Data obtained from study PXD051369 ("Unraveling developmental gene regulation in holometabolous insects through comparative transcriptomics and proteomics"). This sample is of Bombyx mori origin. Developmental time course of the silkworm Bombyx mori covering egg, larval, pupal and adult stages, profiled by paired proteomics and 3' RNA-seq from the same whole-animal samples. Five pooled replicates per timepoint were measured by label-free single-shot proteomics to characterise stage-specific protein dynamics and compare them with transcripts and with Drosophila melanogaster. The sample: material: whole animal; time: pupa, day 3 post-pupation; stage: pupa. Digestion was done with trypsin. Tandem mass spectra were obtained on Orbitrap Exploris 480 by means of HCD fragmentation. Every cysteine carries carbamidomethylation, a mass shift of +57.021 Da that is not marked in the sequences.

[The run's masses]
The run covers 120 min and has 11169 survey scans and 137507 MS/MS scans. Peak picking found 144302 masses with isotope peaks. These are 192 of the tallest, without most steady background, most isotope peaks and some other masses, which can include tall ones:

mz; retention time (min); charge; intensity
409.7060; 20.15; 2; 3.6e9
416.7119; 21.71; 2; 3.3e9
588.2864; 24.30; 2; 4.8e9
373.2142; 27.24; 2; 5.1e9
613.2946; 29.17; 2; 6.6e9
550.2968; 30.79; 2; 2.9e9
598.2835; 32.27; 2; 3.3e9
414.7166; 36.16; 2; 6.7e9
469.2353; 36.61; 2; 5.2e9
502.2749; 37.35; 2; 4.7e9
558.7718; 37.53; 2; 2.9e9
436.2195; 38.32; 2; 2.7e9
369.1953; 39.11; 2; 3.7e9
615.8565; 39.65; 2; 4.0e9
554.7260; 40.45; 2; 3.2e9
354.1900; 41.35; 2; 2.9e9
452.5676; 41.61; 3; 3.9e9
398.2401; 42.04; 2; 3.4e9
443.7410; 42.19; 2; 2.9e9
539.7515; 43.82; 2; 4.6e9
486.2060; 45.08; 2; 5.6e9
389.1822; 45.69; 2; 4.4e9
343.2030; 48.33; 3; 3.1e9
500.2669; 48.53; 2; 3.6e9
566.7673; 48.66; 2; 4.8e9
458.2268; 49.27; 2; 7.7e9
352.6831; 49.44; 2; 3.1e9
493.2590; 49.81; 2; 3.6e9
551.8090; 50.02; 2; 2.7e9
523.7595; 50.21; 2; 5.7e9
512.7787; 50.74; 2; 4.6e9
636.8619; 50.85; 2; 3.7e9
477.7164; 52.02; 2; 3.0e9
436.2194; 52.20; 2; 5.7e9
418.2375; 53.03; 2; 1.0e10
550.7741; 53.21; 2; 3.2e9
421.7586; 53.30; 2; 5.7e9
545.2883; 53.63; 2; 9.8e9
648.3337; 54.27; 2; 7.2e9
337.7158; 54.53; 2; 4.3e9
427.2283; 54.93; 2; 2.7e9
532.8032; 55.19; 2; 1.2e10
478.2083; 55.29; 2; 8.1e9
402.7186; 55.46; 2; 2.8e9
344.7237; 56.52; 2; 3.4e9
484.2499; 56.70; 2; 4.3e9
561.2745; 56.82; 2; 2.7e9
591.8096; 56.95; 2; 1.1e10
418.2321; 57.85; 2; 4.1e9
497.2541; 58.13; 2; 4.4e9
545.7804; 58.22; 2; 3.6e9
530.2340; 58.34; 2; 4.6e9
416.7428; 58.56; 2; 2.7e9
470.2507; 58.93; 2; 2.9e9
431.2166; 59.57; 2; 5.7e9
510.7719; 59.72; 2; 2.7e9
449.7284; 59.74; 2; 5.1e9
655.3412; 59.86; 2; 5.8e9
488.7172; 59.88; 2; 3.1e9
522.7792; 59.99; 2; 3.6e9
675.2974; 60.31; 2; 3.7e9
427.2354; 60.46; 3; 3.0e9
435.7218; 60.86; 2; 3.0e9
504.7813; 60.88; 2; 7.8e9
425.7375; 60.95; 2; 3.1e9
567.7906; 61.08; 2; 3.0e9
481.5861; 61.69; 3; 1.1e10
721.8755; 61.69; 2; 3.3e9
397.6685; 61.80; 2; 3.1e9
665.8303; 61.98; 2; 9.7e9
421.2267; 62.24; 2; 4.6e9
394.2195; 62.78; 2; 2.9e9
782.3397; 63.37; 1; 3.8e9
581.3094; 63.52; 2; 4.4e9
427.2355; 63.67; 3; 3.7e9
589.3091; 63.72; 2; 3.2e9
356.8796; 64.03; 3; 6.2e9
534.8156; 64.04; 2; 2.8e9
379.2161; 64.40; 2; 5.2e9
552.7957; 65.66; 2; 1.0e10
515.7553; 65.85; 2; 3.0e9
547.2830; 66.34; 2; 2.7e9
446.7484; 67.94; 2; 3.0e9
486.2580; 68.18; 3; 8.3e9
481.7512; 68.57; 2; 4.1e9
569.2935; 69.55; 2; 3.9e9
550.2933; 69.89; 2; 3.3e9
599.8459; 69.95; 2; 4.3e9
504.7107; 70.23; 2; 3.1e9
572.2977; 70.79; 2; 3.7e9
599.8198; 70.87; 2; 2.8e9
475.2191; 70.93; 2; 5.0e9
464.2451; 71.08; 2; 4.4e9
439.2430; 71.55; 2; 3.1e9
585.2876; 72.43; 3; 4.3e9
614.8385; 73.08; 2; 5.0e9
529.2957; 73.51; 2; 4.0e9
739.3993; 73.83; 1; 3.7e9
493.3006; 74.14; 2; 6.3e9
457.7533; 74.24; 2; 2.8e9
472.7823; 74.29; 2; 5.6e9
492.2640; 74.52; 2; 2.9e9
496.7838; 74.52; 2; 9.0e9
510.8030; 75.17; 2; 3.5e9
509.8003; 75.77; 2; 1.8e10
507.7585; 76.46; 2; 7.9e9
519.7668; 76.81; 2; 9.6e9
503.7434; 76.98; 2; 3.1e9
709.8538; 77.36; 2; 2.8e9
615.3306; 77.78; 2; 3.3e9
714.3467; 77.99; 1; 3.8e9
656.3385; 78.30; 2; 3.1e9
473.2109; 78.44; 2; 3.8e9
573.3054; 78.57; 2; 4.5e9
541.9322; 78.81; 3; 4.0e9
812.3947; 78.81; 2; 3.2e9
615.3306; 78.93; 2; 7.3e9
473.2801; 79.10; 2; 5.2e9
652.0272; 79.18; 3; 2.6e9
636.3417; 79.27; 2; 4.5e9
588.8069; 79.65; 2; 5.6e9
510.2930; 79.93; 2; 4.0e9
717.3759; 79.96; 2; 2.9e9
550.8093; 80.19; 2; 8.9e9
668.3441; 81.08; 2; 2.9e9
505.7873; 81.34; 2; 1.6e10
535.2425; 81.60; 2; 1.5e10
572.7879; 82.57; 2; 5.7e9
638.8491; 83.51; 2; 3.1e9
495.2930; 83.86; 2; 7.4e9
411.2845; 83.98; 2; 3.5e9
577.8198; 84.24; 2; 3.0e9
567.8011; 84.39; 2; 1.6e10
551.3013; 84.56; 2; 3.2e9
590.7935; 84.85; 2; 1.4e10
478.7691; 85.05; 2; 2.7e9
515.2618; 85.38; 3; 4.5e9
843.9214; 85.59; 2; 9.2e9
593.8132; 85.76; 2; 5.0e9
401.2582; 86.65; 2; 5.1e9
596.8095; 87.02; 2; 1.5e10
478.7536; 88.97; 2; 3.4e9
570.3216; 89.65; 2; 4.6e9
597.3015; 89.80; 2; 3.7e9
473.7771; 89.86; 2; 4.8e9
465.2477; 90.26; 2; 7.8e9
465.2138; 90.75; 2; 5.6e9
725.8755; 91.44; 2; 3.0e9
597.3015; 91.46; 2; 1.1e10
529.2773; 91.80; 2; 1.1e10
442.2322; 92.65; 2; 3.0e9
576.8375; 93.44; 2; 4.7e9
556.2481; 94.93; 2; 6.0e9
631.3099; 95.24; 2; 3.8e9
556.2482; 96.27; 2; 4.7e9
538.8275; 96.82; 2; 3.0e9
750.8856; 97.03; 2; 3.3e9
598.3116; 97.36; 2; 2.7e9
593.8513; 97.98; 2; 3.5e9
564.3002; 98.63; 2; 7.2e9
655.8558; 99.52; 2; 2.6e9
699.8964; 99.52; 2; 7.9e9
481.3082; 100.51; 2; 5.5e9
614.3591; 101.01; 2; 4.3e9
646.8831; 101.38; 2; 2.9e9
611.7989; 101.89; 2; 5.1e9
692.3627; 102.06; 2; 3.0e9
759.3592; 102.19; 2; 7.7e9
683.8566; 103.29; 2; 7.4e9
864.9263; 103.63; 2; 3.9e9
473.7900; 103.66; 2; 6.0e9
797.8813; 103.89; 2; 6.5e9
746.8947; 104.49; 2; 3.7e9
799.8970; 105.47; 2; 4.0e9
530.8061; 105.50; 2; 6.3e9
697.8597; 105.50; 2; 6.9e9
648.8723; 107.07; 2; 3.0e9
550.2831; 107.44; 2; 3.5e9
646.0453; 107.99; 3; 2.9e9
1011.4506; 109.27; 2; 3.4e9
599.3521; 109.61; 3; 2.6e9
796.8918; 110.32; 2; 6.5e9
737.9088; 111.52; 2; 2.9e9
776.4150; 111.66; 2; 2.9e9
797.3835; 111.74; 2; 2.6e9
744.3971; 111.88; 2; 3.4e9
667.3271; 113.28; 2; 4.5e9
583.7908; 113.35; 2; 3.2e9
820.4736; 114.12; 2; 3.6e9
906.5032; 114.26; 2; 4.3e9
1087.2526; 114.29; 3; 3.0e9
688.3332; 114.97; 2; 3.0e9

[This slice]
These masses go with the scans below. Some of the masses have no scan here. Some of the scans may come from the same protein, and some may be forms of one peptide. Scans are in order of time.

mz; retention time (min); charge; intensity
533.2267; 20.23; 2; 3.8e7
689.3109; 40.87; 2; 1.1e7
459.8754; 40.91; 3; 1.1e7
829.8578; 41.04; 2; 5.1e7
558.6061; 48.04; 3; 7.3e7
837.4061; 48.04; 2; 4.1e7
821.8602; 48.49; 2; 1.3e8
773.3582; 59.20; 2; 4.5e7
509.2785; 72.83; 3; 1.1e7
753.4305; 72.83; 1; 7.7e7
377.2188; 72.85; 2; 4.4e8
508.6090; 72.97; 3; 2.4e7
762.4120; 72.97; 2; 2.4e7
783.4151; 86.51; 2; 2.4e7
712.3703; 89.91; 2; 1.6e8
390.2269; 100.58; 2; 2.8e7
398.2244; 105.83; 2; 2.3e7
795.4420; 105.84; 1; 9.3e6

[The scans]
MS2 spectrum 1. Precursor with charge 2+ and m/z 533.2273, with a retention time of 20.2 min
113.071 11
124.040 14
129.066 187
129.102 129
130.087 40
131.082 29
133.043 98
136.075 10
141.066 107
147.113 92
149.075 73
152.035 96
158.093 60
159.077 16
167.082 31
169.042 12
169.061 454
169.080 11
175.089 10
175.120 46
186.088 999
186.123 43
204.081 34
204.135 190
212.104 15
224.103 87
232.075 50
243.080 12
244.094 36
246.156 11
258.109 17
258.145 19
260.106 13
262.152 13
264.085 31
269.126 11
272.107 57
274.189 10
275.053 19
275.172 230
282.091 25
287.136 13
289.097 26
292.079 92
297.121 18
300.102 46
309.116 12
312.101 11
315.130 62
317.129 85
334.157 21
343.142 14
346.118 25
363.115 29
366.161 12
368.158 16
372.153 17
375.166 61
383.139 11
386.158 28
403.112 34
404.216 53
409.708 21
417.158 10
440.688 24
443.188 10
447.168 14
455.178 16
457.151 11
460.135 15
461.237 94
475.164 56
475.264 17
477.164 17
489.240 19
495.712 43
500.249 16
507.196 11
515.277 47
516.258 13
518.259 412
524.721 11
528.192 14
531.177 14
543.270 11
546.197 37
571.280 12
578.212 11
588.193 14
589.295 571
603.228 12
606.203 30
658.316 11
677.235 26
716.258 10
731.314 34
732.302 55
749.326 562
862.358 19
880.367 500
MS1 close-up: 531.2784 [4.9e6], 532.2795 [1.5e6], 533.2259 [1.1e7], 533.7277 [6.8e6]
Annotated peaks:
  147.113 y1 +K
  204.135 y2 +G
  275.172 y3 +A
  404.216 y4 +E
  461.237 y5 +G
  518.259 y6 +G
  589.295 y7 +A
  749.326 y8 +C
  375.166 y8 2+
  880.367 y9 +M
  440.688 y9 2+
  186.088 b2 +GQ
  317.129 b3 +M
  477.164 b4 +C
  129.102 y1-H2O
  130.087 y1-NH3
  186.123 y2-H2O
  258.145 y3-NH3
  500.249 y6-H2O
  571.280 y7-H2O
  731.314 y8-H2O
  732.302 y8-NH3
  366.161 y8-H2O 2+
  862.358 y9-H2O
  495.712 y10-H2O 2+
  169.061 b2-NH3
  300.102 b3-NH3
  460.135 b4-NH3
  588.193 b6-NH3
  158.093 a2
  129.066 int. AG
  204.081 int. CA-CO
  232.075 int. CA
  244.094 int. GGE
  258.109 int. GEA
  260.106 int. QM
  264.085 int. MC-CO
  289.097 int. CAG
  292.079 int. MC
  315.130 int. AGGE
  346.118 int. CAGG
  363.115 int. MCA
  133.043 C(cam) immonium
Suggested sequence: GQMCAGGEAGK
Est. probability: 0.99
From: Phenoloxidase-activating enzyme (PPAE, Q9XXV0)

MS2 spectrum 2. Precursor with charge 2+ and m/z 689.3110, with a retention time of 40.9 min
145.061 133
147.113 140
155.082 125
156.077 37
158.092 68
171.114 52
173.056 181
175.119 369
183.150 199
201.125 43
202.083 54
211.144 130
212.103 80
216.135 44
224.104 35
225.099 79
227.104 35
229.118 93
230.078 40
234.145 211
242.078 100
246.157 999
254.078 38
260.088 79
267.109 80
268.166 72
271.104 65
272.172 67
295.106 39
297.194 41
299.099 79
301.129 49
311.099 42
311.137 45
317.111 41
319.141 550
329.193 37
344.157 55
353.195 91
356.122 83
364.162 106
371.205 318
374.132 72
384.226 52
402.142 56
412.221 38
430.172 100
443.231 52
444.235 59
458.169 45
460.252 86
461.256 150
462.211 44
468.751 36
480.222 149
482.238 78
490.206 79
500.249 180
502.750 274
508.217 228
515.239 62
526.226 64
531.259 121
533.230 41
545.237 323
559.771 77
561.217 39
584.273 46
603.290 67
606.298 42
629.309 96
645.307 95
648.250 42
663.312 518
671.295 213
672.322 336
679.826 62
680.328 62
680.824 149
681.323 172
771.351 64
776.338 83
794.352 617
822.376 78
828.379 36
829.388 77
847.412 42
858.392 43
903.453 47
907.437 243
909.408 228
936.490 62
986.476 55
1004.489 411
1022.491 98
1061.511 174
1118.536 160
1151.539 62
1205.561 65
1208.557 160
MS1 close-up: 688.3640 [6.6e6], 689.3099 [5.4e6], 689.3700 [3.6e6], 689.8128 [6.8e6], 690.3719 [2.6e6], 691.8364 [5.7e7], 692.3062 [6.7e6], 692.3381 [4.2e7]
Annotated peaks:
  147.113 y1 +K
  234.145 y2 +S
  371.205 y3 +H
  500.249 y4 +E
  663.312 y5 +Y
  794.352 y6 +M
  907.437 y7 +L
  1004.489 y8 +P
  502.750 y8 2+
  1061.511 y9 +G
  531.259 y9 2+
  1118.536 y10 +G
  559.771 y10 2+
  1205.561 y11 +S
  603.290 y11 2+
  173.056 b2 +GD
  260.088 b3 +S
  317.111 b4 +G
  374.132 b5 +G
  584.273 b7 +PL
  216.135 y2-H2O
  353.195 y3-H2O
  482.238 y4-H2O
  645.307 y5-H2O
  776.338 y6-H2O
  986.476 y8-H2O
  242.078 b3-H2O
  299.099 b4-H2O
  356.122 b5-H2O
  145.061 a2
  202.083 int. SGG
  212.103 int. GGP
  268.166 int. GPL
  430.172 int. YEH
  561.217 int. MYEH
  771.351 int. PLMYEH
Suggested sequence: GDSGGPLMYEHSK
Est. probability: 0.99
From: Phenoloxidase-activating enzyme (PPAE, Q9XXV0)

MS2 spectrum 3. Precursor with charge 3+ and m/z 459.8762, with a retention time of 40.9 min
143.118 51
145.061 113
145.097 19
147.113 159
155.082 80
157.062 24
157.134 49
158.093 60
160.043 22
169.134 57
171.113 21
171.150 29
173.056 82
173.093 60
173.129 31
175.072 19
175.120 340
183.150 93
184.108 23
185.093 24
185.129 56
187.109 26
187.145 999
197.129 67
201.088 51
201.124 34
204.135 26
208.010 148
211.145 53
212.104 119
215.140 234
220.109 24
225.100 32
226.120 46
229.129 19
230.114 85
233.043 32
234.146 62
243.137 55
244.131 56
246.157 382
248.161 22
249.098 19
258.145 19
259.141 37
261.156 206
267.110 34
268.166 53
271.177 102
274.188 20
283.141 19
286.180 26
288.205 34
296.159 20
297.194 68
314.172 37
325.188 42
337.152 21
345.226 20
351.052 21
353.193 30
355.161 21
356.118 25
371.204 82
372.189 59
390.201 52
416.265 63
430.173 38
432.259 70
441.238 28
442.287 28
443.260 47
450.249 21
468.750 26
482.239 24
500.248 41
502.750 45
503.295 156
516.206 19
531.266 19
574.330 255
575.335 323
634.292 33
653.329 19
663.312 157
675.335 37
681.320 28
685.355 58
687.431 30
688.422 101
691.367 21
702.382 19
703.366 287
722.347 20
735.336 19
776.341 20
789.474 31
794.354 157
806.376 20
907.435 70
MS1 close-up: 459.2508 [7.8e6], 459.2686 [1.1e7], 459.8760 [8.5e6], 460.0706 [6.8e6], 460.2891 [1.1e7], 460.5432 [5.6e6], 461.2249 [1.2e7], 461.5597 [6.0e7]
Same neutral mass as scan 2, at another charge and at about the same time. The peaks in common include that scan's y1, y2, y3, y4, y5, y6, y7 and y8 2+.
Annotated peaks:
  147.113 y1 +K
  234.146 y2 +S
  371.204 y3 +H
  500.248 y4 +E
  663.312 y5 +Y
  794.354 y6 +M
  907.435 y7 +L
  502.750 y8 2+ +P
  173.056 b2 +GD
  353.193 y3-H2O
  482.239 y4-H2O
  776.341 y6-H2O
  356.118 b5-H2O
  145.061 a2
Suggested sequence: GDSGGPLMYEHSK
Est. probability: 0.90
From: Phenoloxidase-activating enzyme (PPAE, Q9XXV0)

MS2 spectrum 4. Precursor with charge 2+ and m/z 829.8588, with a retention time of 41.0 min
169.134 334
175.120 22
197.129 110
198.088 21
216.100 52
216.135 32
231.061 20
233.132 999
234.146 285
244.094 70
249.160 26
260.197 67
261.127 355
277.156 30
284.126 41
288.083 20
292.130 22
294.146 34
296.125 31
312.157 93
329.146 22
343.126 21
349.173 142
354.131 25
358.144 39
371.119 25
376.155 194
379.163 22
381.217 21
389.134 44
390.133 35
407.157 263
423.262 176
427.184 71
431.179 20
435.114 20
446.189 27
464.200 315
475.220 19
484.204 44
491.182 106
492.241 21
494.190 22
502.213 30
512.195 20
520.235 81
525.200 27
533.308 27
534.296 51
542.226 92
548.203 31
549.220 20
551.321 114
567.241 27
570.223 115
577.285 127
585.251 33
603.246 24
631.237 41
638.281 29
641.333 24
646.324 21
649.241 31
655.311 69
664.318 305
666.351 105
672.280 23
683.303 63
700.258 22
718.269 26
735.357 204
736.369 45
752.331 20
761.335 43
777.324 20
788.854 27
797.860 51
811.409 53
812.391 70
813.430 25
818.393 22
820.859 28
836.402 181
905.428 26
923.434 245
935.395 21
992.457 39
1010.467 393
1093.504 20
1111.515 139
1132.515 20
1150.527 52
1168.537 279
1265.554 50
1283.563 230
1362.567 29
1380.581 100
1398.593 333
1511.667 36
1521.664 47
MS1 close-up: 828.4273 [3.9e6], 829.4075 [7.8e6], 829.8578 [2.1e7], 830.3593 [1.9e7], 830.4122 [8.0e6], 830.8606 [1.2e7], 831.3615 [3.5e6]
Annotated peaks:
  234.146 y2 +SK
  349.173 y3 +D
  464.200 y4 +D
  577.285 y5 +I
  664.318 y6 +S
  735.357 y7 +A
  836.402 y8 +T
  923.434 y9 +S
  1010.467 y10 +S
  1111.515 y11 +T
  1168.537 y12 +G
  1283.563 y13 +D
  1398.593 y14 +D
  1511.667 y15 +L
  261.127 b2 +M[Oxidation]L
  376.155 b3 +D
  491.182 b4 +D
  548.203 b5 +G
  216.135 y2-H2O
  446.189 y4-H2O
  818.393 y8-H2O
  905.428 y9-H2O
  992.457 y10-H2O
  1093.504 y11-H2O
  1150.527 y12-H2O
  1265.554 y13-H2O
  1380.581 y14-H2O
  197.129 b2-CH4SO
  312.157 b3-CH4SO
  358.144 b3-H2O
  427.184 b4-CH4SO
  484.204 b5-CH4SO
  585.251 b6-CH4SO
  631.237 b6-H2O
  718.269 b7-H2O
  233.132 a2
  797.860 p-CH4SO 2+
  820.859 p-H2O 2+
  231.061 int. DD
  288.083 int. DDG
  389.134 int. DDGT
  431.179 int. SIDD
Suggested sequence: M[Oxidation]LDDGTSSTASIDDSK
Est. probability: 0.99
From: Uncharacterized protein (101742613, A0A8R2AQY0)

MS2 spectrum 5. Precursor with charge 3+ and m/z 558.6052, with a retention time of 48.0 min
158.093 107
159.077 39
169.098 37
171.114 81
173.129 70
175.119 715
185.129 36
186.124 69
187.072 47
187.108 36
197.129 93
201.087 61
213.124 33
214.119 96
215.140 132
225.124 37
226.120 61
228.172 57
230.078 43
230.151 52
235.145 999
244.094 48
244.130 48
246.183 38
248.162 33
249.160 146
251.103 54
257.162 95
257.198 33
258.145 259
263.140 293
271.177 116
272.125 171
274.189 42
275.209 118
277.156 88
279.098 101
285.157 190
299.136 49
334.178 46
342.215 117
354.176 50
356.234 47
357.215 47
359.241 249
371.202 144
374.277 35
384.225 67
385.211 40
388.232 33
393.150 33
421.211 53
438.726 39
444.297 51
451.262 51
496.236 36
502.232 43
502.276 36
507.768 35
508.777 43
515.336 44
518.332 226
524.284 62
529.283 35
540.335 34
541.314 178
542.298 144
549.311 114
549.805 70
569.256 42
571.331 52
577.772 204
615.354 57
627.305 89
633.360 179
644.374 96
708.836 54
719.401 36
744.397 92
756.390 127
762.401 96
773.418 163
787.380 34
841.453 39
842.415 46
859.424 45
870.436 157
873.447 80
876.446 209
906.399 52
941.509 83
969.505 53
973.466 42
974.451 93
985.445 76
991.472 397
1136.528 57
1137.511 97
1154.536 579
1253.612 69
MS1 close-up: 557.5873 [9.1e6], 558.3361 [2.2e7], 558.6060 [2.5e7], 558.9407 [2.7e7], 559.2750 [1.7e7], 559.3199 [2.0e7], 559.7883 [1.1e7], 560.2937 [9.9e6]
Annotated peaks:
  275.209 y2 +KK
  374.277 y3 +V
  518.332 y5 +GS
  633.360 y6 +D
  762.401 y7 +E
  876.446 y8 +N
  438.726 y8 2+
  991.472 y9 +D
  496.236 y9 2+
  1154.536 y10 +Y
  577.772 y10 2+
  1253.612 y11 +V
  627.305 y11 2+
  708.836 y12 2+ +Y
  258.145 b3 +SGI
  421.211 b4 +Y
  257.198 y2-H2O
  615.354 y6-H2O
  744.397 y7-H2O
  859.424 y8-NH3
  973.466 y9-H2O
  974.451 y9-NH3
  1136.528 y10-H2O
  1137.511 y10-NH3
  569.256 y10-NH3 2+
  230.151 a3
  226.120 int. GSV-H2O
  244.130 int. GSV
  334.178 int. GIY
Suggested sequence: SGIYVYDNEDGSVKK
Est. probability: 0.99
From: Uncharacterized protein (101742613, A0A8R2AQY0)

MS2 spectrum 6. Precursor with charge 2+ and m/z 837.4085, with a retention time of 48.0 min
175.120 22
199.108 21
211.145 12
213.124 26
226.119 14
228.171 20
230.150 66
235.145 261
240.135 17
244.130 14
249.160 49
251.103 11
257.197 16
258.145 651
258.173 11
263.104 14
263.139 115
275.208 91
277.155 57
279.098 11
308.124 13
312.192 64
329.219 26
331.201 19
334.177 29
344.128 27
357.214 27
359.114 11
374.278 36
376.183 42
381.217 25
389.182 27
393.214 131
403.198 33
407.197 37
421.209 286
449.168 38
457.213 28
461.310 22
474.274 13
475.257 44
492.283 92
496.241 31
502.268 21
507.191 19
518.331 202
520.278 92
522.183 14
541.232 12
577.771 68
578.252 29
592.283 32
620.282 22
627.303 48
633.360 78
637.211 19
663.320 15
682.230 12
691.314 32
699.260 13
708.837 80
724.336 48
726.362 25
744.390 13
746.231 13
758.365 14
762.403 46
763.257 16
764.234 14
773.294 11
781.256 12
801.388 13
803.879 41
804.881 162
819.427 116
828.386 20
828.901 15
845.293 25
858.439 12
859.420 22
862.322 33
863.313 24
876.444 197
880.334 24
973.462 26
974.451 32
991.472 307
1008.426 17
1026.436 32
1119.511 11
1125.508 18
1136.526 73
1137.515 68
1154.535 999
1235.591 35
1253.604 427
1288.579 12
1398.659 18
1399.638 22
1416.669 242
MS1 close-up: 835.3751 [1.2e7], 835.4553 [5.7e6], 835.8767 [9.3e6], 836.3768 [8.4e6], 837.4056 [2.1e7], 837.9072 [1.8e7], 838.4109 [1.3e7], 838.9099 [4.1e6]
The same neutral mass as scan 5, at another charge and at about the same time. Shared peaks include that scan's y8, y9, y9 2+, y10, y10 2+, y11, y11 2+ and y12 2+.
Annotated peaks:
  275.208 y2 +KK
  374.278 y3 +V
  461.310 y4 +S
  518.331 y5 +G
  633.360 y6 +D
  762.403 y7 +E
  876.444 y8 +N
  991.472 y9 +D
  496.241 y9 2+
  1154.535 y10 +Y
  577.771 y10 2+
  1253.604 y11 +V
  627.303 y11 2+
  1416.669 y12 +Y
  708.837 y12 2+
  258.145 b3 +SGI
  421.209 b4 +Y
  520.278 b5 +V
  257.197 y2-H2O
  744.390 y7-H2O
  858.439 y8-H2O
  859.420 y8-NH3
  973.462 y9-H2O
  974.451 y9-NH3
  1136.526 y10-H2O
  1137.515 y10-NH3
  1235.591 y11-H2O
  1398.659 y12-H2O
  1399.638 y12-NH3
  240.135 b3-H2O
  403.198 b4-H2O
  502.268 b5-H2O
  230.150 a3
  393.214 a4
  492.283 a5
  828.901 p-NH3 2+
  226.119 int. GSV-H2O
  228.171 int. VK
  235.145 int. YV-CO
  244.130 int. GSV
  249.160 int. IY-CO
  251.103 int. YD-CO
  263.139 int. YV
  277.155 int. IY
  279.098 int. YD
  334.177 int. GIY
  522.183 int. YDNE
  541.232 int. YVYD
Suggested sequence: SGIYVYDNEDGSVKK
Est. probability: 0.99
From: Uncharacterized protein (101742613, A0A8R2AQY0)

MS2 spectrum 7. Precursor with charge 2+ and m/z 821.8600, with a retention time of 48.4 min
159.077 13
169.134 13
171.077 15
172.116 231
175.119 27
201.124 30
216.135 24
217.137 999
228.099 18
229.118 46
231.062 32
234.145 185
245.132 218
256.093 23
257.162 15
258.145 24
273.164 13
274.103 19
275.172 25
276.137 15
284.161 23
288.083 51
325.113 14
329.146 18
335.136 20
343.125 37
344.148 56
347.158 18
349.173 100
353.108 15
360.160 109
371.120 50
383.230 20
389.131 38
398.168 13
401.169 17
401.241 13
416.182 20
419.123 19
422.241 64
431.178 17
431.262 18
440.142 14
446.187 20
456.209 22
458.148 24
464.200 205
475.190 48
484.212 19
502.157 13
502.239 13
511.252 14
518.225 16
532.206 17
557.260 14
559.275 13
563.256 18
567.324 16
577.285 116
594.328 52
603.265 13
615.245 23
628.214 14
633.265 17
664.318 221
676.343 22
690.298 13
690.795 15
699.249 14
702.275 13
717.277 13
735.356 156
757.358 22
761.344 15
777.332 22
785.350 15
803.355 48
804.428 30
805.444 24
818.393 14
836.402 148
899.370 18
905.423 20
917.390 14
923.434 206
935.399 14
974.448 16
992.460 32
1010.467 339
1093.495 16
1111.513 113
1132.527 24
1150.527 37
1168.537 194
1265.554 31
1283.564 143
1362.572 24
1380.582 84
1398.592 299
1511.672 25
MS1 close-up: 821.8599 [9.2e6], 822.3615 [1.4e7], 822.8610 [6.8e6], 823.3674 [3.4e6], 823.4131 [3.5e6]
Compared with scan 4, the neutral mass is about 16.00 Da lighter. Shared peaks include that scan's y8, y9, y10, y11, y12, y13, y14 and y15. Shifted by that mass: that scan's b2 to 245.132, b3 to 360.160, b4 to 475.190, b5 to 532.206.
Annotated peaks:
  234.145 y2 +SK
  349.173 y3 +D
  464.200 y4 +D
  577.285 y5 +I
  664.318 y6 +S
  735.356 y7 +A
  836.402 y8 +T
  923.434 y9 +S
  1010.467 y10 +S
  1111.513 y11 +T
  1168.537 y12 +G
  1283.564 y13 +D
  1398.592 y14 +D
  1511.672 y15 +L
  245.132 b2 +ML
  360.160 b3 +D
  475.190 b4 +D
  532.206 b5 +G
  216.135 y2-H2O
  446.187 y4-H2O
  559.275 y5-H2O
  818.393 y8-H2O
  905.423 y9-H2O
  992.460 y10-H2O
  1093.495 y11-H2O
  1150.527 y12-H2O
  1265.554 y13-H2O
  1380.582 y14-H2O
  690.795 y14-H2O 2+
  615.245 b6-H2O
  702.275 b7-H2O
  217.137 a2
  159.077 int. GT
  201.124 int. SI
  229.118 int. LD
  231.062 int. DD
  256.093 int. DGT-H2O
  274.103 int. DGT
  288.083 int. DDG
  344.148 int. LDD
  347.158 int. SSTA
  389.131 int. DDGT
  401.169 int. LDDG
  431.178 int. SIDD
Suggested sequence: MLDDGTSSTASIDDSK
Est. probability: 0.99
From: Uncharacterized protein (101742613, A0A8R2AQY0)

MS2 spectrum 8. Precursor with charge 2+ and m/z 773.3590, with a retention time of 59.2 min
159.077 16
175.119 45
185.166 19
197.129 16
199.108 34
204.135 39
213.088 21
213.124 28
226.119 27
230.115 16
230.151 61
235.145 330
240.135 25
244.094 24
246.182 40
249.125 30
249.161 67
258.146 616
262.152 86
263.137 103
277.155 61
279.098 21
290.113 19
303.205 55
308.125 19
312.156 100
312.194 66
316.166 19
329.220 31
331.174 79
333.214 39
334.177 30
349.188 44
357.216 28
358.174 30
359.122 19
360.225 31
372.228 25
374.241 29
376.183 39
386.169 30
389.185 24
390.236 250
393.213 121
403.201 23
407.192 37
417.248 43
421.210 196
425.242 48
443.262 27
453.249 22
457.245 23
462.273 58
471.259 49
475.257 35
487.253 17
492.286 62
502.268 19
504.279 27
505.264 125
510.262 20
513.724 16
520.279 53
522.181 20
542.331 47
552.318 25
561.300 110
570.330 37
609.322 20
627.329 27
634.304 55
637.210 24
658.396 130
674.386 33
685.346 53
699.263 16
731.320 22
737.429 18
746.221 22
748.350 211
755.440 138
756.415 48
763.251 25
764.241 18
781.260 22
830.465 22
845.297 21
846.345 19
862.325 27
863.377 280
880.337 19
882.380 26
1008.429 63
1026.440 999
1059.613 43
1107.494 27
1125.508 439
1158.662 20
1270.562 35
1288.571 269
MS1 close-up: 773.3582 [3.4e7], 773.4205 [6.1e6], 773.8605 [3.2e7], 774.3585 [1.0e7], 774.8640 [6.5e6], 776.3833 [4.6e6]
Compared with scan 5, this peptide measures about 128.09 Da lighter. Recurring here: that scan's b3 and b4. Shifted by that mass: scan 5's y3 to 246.182 (y2 here), y5 to 390.236 (y4 here), y6 to 505.264 (y5 here), y7 to 634.304 (y6 here), y8 to 748.350 (y7 here).
Annotated peaks:
  246.182 y2 +VK
  333.214 y3 +S
  390.236 y4 +G
  505.264 y5 +D
  634.304 y6 +E
  748.350 y7 +N
  863.377 y8 +D
  1026.440 y9 +Y
  513.724 y9 2+
  1125.508 y10 +V
  1288.571 y11 +Y
  258.146 b3 +SGI
  421.210 b4 +Y
  520.279 b5 +V
  372.228 y4-H2O
  487.253 y5-H2O
  731.320 y7-NH3
  846.345 y8-NH3
  1008.429 y9-H2O
  1107.494 y10-H2O
  1270.562 y11-H2O
  240.135 b3-H2O
  403.201 b4-H2O
  502.268 b5-H2O
  230.151 a3
  393.213 a4
  492.286 a5
  235.145 int. YV-CO
  244.094 int. NE
  249.161 int. IY-CO
  263.137 int. YV
  277.155 int. IY
  279.098 int. YD
  334.177 int. GIY
  359.122 int. DNE
  522.181 int. YDNE
Suggested sequence: SGIYVYDNEDGSVK
Est. probability: 0.99
From: Uncharacterized protein (101742613, A0A8R2AQY0)

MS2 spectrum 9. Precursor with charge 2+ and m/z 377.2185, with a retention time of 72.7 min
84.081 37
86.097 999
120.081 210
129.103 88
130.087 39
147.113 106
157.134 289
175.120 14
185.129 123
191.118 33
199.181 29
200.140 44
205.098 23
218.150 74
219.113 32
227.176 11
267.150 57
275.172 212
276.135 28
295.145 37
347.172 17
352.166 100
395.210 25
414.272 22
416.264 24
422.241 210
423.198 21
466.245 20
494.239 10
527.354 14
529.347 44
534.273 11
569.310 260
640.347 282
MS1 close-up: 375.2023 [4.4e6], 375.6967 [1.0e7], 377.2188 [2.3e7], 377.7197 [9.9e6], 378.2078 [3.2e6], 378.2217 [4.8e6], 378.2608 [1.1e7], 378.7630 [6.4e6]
Annotated peaks:
  147.113 y1 +K
  218.150 y2 +A
  275.172 y3 +G
  422.241 y4 +F
  569.310 y5 +F
  640.347 y6 +A
  185.129 b2 +LA
  129.103 y1-H2O
  130.087 y1-NH3
  200.140 y2-H2O
  157.134 a2
  191.118 int. AF-CO
  205.098 int. FG
  219.113 int. AF
  267.150 int. FF-CO
  276.135 int. FGA
  295.145 int. FF
  352.166 int. FFG
  84.081 K-NH3 immonium
  86.097 L/I immonium
  120.081 F immonium
Suggested sequence: LAFFGAK
Est. probability: 0.98
From: Uncharacterized protein (101742613, A0A8R2AQY0)

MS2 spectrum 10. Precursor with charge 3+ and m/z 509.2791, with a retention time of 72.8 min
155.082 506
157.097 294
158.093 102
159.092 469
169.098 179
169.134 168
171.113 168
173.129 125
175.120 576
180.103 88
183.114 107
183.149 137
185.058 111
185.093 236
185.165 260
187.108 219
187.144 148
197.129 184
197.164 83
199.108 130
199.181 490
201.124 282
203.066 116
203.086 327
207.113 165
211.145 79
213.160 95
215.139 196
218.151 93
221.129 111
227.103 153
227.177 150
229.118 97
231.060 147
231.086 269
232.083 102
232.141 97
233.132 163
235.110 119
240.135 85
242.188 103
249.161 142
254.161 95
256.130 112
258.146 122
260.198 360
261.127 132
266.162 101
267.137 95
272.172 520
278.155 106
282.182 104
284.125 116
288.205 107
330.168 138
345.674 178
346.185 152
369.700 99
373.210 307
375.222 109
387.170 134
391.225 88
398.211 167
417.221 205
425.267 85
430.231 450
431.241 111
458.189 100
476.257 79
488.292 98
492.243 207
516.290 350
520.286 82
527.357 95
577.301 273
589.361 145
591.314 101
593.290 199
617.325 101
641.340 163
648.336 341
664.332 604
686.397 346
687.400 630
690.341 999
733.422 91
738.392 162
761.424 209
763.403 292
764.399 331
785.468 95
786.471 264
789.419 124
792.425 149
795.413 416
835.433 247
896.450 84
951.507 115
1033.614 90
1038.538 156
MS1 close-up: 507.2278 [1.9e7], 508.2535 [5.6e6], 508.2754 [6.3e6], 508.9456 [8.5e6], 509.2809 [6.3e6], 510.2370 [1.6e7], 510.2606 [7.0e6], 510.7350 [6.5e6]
Annotated peaks:
  373.210 y3 +PEK
  187.108 y3 2+
  430.231 y4 +G
  577.301 y5 +F
  664.332 y6 +S
  763.403 y7 +V
  492.243 b4
  591.314 b5 +V
  648.336 b6 +G
  761.424 b7 +I
  258.146 y2-H2O
  733.422 a7
Suggested sequence: KYEAVGIVSFGPEK isolated at M+2
Est. probability: 0.99
From: Phenoloxidase-activating enzyme (PPAE, Q9XXV0)

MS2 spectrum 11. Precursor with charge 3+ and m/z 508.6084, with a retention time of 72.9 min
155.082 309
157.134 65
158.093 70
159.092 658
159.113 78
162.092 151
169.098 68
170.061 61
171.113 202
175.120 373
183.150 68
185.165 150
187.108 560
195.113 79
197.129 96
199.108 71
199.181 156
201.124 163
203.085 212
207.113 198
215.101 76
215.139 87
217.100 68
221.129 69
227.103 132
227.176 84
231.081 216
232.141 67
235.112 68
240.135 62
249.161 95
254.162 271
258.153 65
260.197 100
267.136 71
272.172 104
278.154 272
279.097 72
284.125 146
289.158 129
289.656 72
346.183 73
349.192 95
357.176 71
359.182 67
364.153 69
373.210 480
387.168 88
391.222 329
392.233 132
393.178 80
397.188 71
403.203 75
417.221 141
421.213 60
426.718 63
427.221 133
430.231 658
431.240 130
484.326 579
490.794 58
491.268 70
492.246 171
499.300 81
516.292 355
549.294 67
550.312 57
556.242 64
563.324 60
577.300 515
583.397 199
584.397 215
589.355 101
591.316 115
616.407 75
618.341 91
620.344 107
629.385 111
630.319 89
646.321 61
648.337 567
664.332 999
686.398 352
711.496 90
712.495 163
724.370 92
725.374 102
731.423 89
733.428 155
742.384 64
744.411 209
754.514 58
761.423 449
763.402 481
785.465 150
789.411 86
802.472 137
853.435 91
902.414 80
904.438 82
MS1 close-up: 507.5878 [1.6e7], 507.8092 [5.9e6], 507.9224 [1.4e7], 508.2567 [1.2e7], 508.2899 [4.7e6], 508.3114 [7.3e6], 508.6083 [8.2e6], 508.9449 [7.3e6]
Annotated peaks:
  373.210 y3 +PEK
  187.108 y3 2+
  430.231 y4 +G
  577.300 y5 +F
  664.332 y6 +S
  763.402 y7 +V
  421.213 b3 +KYE
  492.246 b4 +A
  591.316 b5 +V
  648.337 b6 +G
  761.423 b7 +I
  646.321 y6-H2O
  403.203 b3-H2O
  563.324 a5
  620.344 a6
  733.428 a7
  284.125 int. GPE
  357.176 int. EAVG
  364.153 int. YEA
Suggested sequence: KYEAVGIVSFGPEK
Est. probability: 0.99
From: Phenoloxidase-activating enzyme (PPAE, Q9XXV0)

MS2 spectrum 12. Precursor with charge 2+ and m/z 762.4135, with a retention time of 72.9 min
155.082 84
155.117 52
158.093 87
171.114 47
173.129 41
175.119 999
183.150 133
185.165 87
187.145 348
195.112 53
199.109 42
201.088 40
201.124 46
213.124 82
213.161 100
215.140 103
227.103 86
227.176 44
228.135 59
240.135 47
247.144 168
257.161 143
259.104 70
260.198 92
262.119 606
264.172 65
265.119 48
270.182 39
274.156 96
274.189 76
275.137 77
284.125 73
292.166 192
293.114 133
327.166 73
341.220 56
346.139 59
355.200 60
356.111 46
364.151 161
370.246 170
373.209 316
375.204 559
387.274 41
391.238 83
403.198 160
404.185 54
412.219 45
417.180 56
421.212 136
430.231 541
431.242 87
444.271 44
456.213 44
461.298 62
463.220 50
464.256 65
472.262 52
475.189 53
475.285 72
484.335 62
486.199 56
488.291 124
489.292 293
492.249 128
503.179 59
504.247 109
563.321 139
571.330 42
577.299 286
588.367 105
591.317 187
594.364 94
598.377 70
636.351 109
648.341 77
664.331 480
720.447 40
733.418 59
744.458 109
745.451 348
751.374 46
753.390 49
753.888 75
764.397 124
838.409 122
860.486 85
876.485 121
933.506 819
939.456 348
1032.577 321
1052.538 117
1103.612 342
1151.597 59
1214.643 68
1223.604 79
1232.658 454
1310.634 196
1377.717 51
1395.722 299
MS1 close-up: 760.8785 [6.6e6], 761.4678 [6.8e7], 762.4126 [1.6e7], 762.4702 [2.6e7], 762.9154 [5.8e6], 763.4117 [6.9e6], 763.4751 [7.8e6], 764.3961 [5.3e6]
Same neutral mass as scan 11, at another charge and at about the same time. The peaks in common include scan 11's b3, b4, b5, b6, y3, y4, y5 and y6.
Annotated peaks:
  373.209 y3 +PEK
  430.231 y4 +G
  577.299 y5 +F
  664.331 y6 +S
  876.485 y8 +IV
  933.506 y9 +G
  1032.577 y10 +V
  1103.612 y11 +A
  1232.658 y12 +E
  1395.722 y13 +Y
  292.166 b2 +KY
  421.212 b3 +E
  492.249 b4 +A
  591.317 b5 +V
  648.341 b6 +G
  860.486 b8 +IV
  1377.717 b13
  355.200 y3-H2O
  412.219 y4-H2O
  1214.643 y12-H2O
  274.156 b2-H2O
  275.137 b2-NH3
  403.198 b3-H2O
  404.185 b3-NH3
  264.172 a2
  563.321 a5
  228.135 int. AVG
  270.182 int. VGI
  284.125 int. GPE
  341.220 int. AVGI
  346.139 int. YEA-H2O
  364.151 int. YEA
  463.220 int. YEAV
Suggested sequence: KYEAVGIVSFGPEK
Est. probability: 0.99
From: Phenoloxidase-activating enzyme (PPAE, Q9XXV0)

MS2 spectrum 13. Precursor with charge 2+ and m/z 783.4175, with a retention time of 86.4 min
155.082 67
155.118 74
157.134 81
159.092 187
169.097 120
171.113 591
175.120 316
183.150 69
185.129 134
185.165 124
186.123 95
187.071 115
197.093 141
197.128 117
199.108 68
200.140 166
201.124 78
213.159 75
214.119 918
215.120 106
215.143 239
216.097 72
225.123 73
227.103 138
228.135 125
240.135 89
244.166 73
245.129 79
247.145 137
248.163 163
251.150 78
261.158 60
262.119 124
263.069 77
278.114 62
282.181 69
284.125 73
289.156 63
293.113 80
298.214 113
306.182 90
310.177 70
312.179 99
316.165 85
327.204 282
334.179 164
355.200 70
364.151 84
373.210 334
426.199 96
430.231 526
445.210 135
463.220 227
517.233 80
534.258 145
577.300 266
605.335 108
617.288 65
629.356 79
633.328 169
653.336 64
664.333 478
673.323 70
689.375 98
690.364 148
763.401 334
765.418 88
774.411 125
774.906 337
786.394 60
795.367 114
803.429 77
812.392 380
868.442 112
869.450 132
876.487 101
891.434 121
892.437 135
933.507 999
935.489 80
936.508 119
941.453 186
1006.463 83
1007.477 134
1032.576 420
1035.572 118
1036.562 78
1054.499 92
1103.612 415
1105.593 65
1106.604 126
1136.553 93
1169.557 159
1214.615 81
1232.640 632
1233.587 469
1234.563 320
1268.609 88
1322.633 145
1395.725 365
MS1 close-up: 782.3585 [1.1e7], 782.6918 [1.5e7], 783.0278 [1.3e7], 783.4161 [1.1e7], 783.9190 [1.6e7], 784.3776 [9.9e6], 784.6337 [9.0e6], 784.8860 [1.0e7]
Relative to scan 12, the neutral mass is about 42.01 Da heavier. The peaks in common include scan 12's y4, y5, y6, y8, y9, y10, y11 and y13. Moved by the same mass: that scan's b2 to 334.179, b3 to 463.220, b4 to 534.258, b5 to 633.328.
Annotated peaks:
  373.210 y3 +PEK
  430.231 y4 +G
  577.300 y5 +F
  664.333 y6 +S
  763.401 y7 +V
  876.487 y8 +I
  933.507 y9 +G
  1032.576 y10 +V
  1103.612 y11 +A
  1395.725 y13 +YE
  171.113 b1 +[Acetyl]-K
  334.179 b2 +Y
  463.220 b3 +E
  534.258 b4 +A
  633.328 b5 +V
  803.429 b7 +GI
  355.200 y3-H2O
  316.165 b2-H2O
  445.210 b3-H2O
  517.233 b4-NH3
  673.323 b6-NH3
  306.182 a2
  605.335 a5
  774.411 p-H2O 2+
  774.906 p-NH3 2+
  155.082 int. GP
  185.165 int. IV-CO
  199.108 int. PE-CO
  213.159 int. IV
  227.103 int. PE
  228.135 int. AVG
  284.125 int. GPE
  293.113 int. YE
  364.151 int. YEA
Suggested sequence: [Acetyl]-KYEAVGIVSFGPEK
Est. probability: 0.90
From: Phenoloxidase-activating enzyme (PPAE, Q9XXV0)

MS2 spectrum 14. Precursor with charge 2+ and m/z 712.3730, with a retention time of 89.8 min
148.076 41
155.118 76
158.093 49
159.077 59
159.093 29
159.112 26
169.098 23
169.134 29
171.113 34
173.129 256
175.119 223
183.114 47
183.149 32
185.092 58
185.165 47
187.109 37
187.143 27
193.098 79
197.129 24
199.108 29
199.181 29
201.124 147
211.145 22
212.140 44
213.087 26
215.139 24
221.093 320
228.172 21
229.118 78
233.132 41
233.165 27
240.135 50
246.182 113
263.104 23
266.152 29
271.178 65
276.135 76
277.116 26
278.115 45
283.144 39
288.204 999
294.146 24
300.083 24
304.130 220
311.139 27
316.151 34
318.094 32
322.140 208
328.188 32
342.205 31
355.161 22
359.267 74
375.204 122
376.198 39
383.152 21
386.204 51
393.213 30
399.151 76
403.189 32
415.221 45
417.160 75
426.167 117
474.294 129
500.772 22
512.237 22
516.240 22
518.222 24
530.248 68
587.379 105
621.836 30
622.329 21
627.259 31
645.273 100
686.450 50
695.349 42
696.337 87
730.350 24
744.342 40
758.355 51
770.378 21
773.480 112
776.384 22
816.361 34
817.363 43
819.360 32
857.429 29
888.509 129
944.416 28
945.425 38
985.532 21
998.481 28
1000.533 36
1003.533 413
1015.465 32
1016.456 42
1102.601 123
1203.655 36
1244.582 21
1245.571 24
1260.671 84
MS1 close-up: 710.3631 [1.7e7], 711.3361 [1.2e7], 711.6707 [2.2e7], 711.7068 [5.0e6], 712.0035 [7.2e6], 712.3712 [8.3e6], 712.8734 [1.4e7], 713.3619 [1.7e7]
Annotated peaks:
  246.182 y2 +VK
  359.267 y3 +I
  474.294 y4 +D
  587.379 y5 +I
  686.450 y6 +V
  773.480 y7 +S
  888.509 y8 +D
  1003.533 y9 +D
  1102.601 y10 +V
  1203.655 y11 +T
  1260.671 y12 +G
  221.093 b2 +YG
  322.140 b3 +T
  228.172 y2-H2O
  985.532 y9-H2O
  621.836 y12-H2O 2+
  622.329 y12-NH3 2+
  304.130 b3-H2O
  518.222 b5-H2O
  819.360 b8-H2O
  193.098 a2
  294.146 a3
  300.083 int. DDS-H2O
  316.151 int. TVD
  318.094 int. DDS
  328.188 int. VID
  342.205 int. IDI
  415.221 int. DSVI
  417.160 int. VDDS
Suggested sequence: YGTVDDSVIDIVK
Est. probability: 0.99
From: Uncharacterized protein (101742613, A0A8R2AQY0)

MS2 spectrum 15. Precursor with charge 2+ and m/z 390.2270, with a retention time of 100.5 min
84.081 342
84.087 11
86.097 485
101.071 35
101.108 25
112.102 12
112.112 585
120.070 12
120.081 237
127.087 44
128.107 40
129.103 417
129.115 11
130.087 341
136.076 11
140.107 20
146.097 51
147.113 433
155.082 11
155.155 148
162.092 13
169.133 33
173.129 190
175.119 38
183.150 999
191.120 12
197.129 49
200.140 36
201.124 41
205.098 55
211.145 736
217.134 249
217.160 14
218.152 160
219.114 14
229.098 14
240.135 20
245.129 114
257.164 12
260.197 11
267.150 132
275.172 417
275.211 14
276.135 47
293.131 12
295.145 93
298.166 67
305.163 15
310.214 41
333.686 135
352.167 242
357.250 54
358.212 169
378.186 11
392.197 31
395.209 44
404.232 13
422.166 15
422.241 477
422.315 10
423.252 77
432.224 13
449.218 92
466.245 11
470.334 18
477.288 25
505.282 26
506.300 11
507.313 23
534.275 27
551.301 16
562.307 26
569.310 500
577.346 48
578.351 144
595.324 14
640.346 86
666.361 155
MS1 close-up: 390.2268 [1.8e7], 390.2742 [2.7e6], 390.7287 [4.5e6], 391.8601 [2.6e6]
Against scan 9, the neutral mass is about 26.02 Da heavier. Recurring here: that scan's y1, y2, y3, y4, y5 and y6. Moved by the same mass: scan 9's b2 to 211.145.
Annotated peaks:
  147.113 y1 +K
  218.152 y2 +A
  275.172 y3 +G
  422.241 y4 +F
  569.310 y5 +F
  640.346 y6 +A
  140.107 b1 +[Delta:H(2)C(2)]-L
  211.145 b2 +A
  358.212 b3 +F
  505.282 b4 +F
  562.307 b5 +G
  129.103 y1-H2O
  130.087 y1-NH3
  200.140 y2-H2O
  201.124 y2-NH3
  404.232 y4-H2O
  112.112 a1
  183.150 a2
  477.288 a4
  191.120 int. AF-CO
  205.098 int. FG
  219.114 int. AF
  267.150 int. FF-CO
  276.135 int. FGA
  295.145 int. FF
  352.167 int. FFG
  84.081 K-NH3 immonium
  86.097 L/I immonium
  101.108 K immonium
  120.081 F immonium
Suggested sequence: [Delta:H(2)C(2)]-LAFFGAK
Est. probability: 0.90
From: Uncharacterized protein (101742613, A0A8R2AQY0)

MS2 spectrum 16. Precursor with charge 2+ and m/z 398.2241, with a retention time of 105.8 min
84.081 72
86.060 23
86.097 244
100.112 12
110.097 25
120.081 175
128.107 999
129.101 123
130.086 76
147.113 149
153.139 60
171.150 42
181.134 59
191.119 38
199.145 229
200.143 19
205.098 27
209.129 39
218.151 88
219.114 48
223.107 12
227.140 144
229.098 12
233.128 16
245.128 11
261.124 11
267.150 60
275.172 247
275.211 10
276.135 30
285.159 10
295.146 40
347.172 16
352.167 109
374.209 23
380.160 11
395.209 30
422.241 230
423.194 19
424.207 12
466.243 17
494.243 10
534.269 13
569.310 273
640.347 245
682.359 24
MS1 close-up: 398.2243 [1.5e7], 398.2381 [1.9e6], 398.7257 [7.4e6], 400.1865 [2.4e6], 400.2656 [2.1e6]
Compared with scan 9, the neutral mass is about 42.01 Da heavier. Shared peaks include scan 9's y1, y2, y3, y4, y5 and y6. Moved by the same mass: that scan's b2 to 227.140.
Annotated peaks:
  147.113 y1 +K
  218.151 y2 +A
  275.172 y3 +G
  422.241 y4 +F
  569.310 y5 +F
  285.159 y5 2+
  640.347 y6 +A
  227.140 b2 +[Acetyl]-LA
  374.209 b3 +F
  129.101 y1-H2O
  130.086 y1-NH3
  209.129 b2-H2O
  128.107 a1
  199.145 a2
  191.119 int. AF-CO
  205.098 int. FG
  219.114 int. AF
  267.150 int. FF-CO
  276.135 int. FGA
  295.146 int. FF
  352.167 int. FFG
  84.081 K-NH3 immonium
  86.097 L/I immonium
  120.081 F immonium
Suggested sequence: [Acetyl]-LAFFGAK
Est. probability: 0.85
From: Uncharacterized protein (101742613, A0A8R2AQY0)

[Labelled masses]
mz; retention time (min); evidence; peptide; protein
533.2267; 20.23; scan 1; GQMCAGGEAGK; PPAE
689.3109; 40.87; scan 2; GDSGGPLMYEHSK; PPAE
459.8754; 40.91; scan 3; GDSGGPLMYEHSK; PPAE
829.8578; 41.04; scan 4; M[Oxidation]LDDGTSSTASIDDSK; Uncharacterized protein (A0A8R2AQY0)
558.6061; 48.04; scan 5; SGIYVYDNEDGSVKK; Uncharacterized protein (A0A8R2AQY0)
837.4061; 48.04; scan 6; SGIYVYDNEDGSVKK; Uncharacterized protein (A0A8R2AQY0)
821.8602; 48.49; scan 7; MLDDGTSSTASIDDSK; Uncharacterized protein (A0A8R2AQY0)
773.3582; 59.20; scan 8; SGIYVYDNEDGSVK; Uncharacterized protein (A0A8R2AQY0)
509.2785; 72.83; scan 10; KYEAVGIVSFGPEK isolated at M+2; PPAE
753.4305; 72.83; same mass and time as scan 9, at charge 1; LAFFGAK; Uncharacterized protein (A0A8R2AQY0)
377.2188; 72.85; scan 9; LAFFGAK; Uncharacterized protein (A0A8R2AQY0)
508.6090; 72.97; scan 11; KYEAVGIVSFGPEK; PPAE
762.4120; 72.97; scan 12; KYEAVGIVSFGPEK; PPAE
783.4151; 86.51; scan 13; [Acetyl]-KYEAVGIVSFGPEK; PPAE
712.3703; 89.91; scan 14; YGTVDDSVIDIVK; Uncharacterized protein (A0A8R2AQY0)
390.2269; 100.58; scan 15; [Delta:H(2)C(2)]-LAFFGAK; Uncharacterized protein (A0A8R2AQY0)
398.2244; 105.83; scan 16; [Acetyl]-LAFFGAK; Uncharacterized protein (A0A8R2AQY0)
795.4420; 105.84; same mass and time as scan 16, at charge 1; [Acetyl]-LAFFGAK; Uncharacterized protein (A0A8R2AQY0)

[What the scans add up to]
- Scans 1, 2, 3, 10, 11, 12 and 13: 3 peptides of Phenoloxidase-activating enzyme (PPAE, Q9XXV0). These scans cover residues 374-384 and 389-415 of its 441 residues.
- Scans 4, 5, 6, 7, 8, 9, 14, 15 and 16: 5 peptides of Uncharacterized protein (101742613, A0A8R2AQY0). These scans cover residues 103-153 of its 330 residues.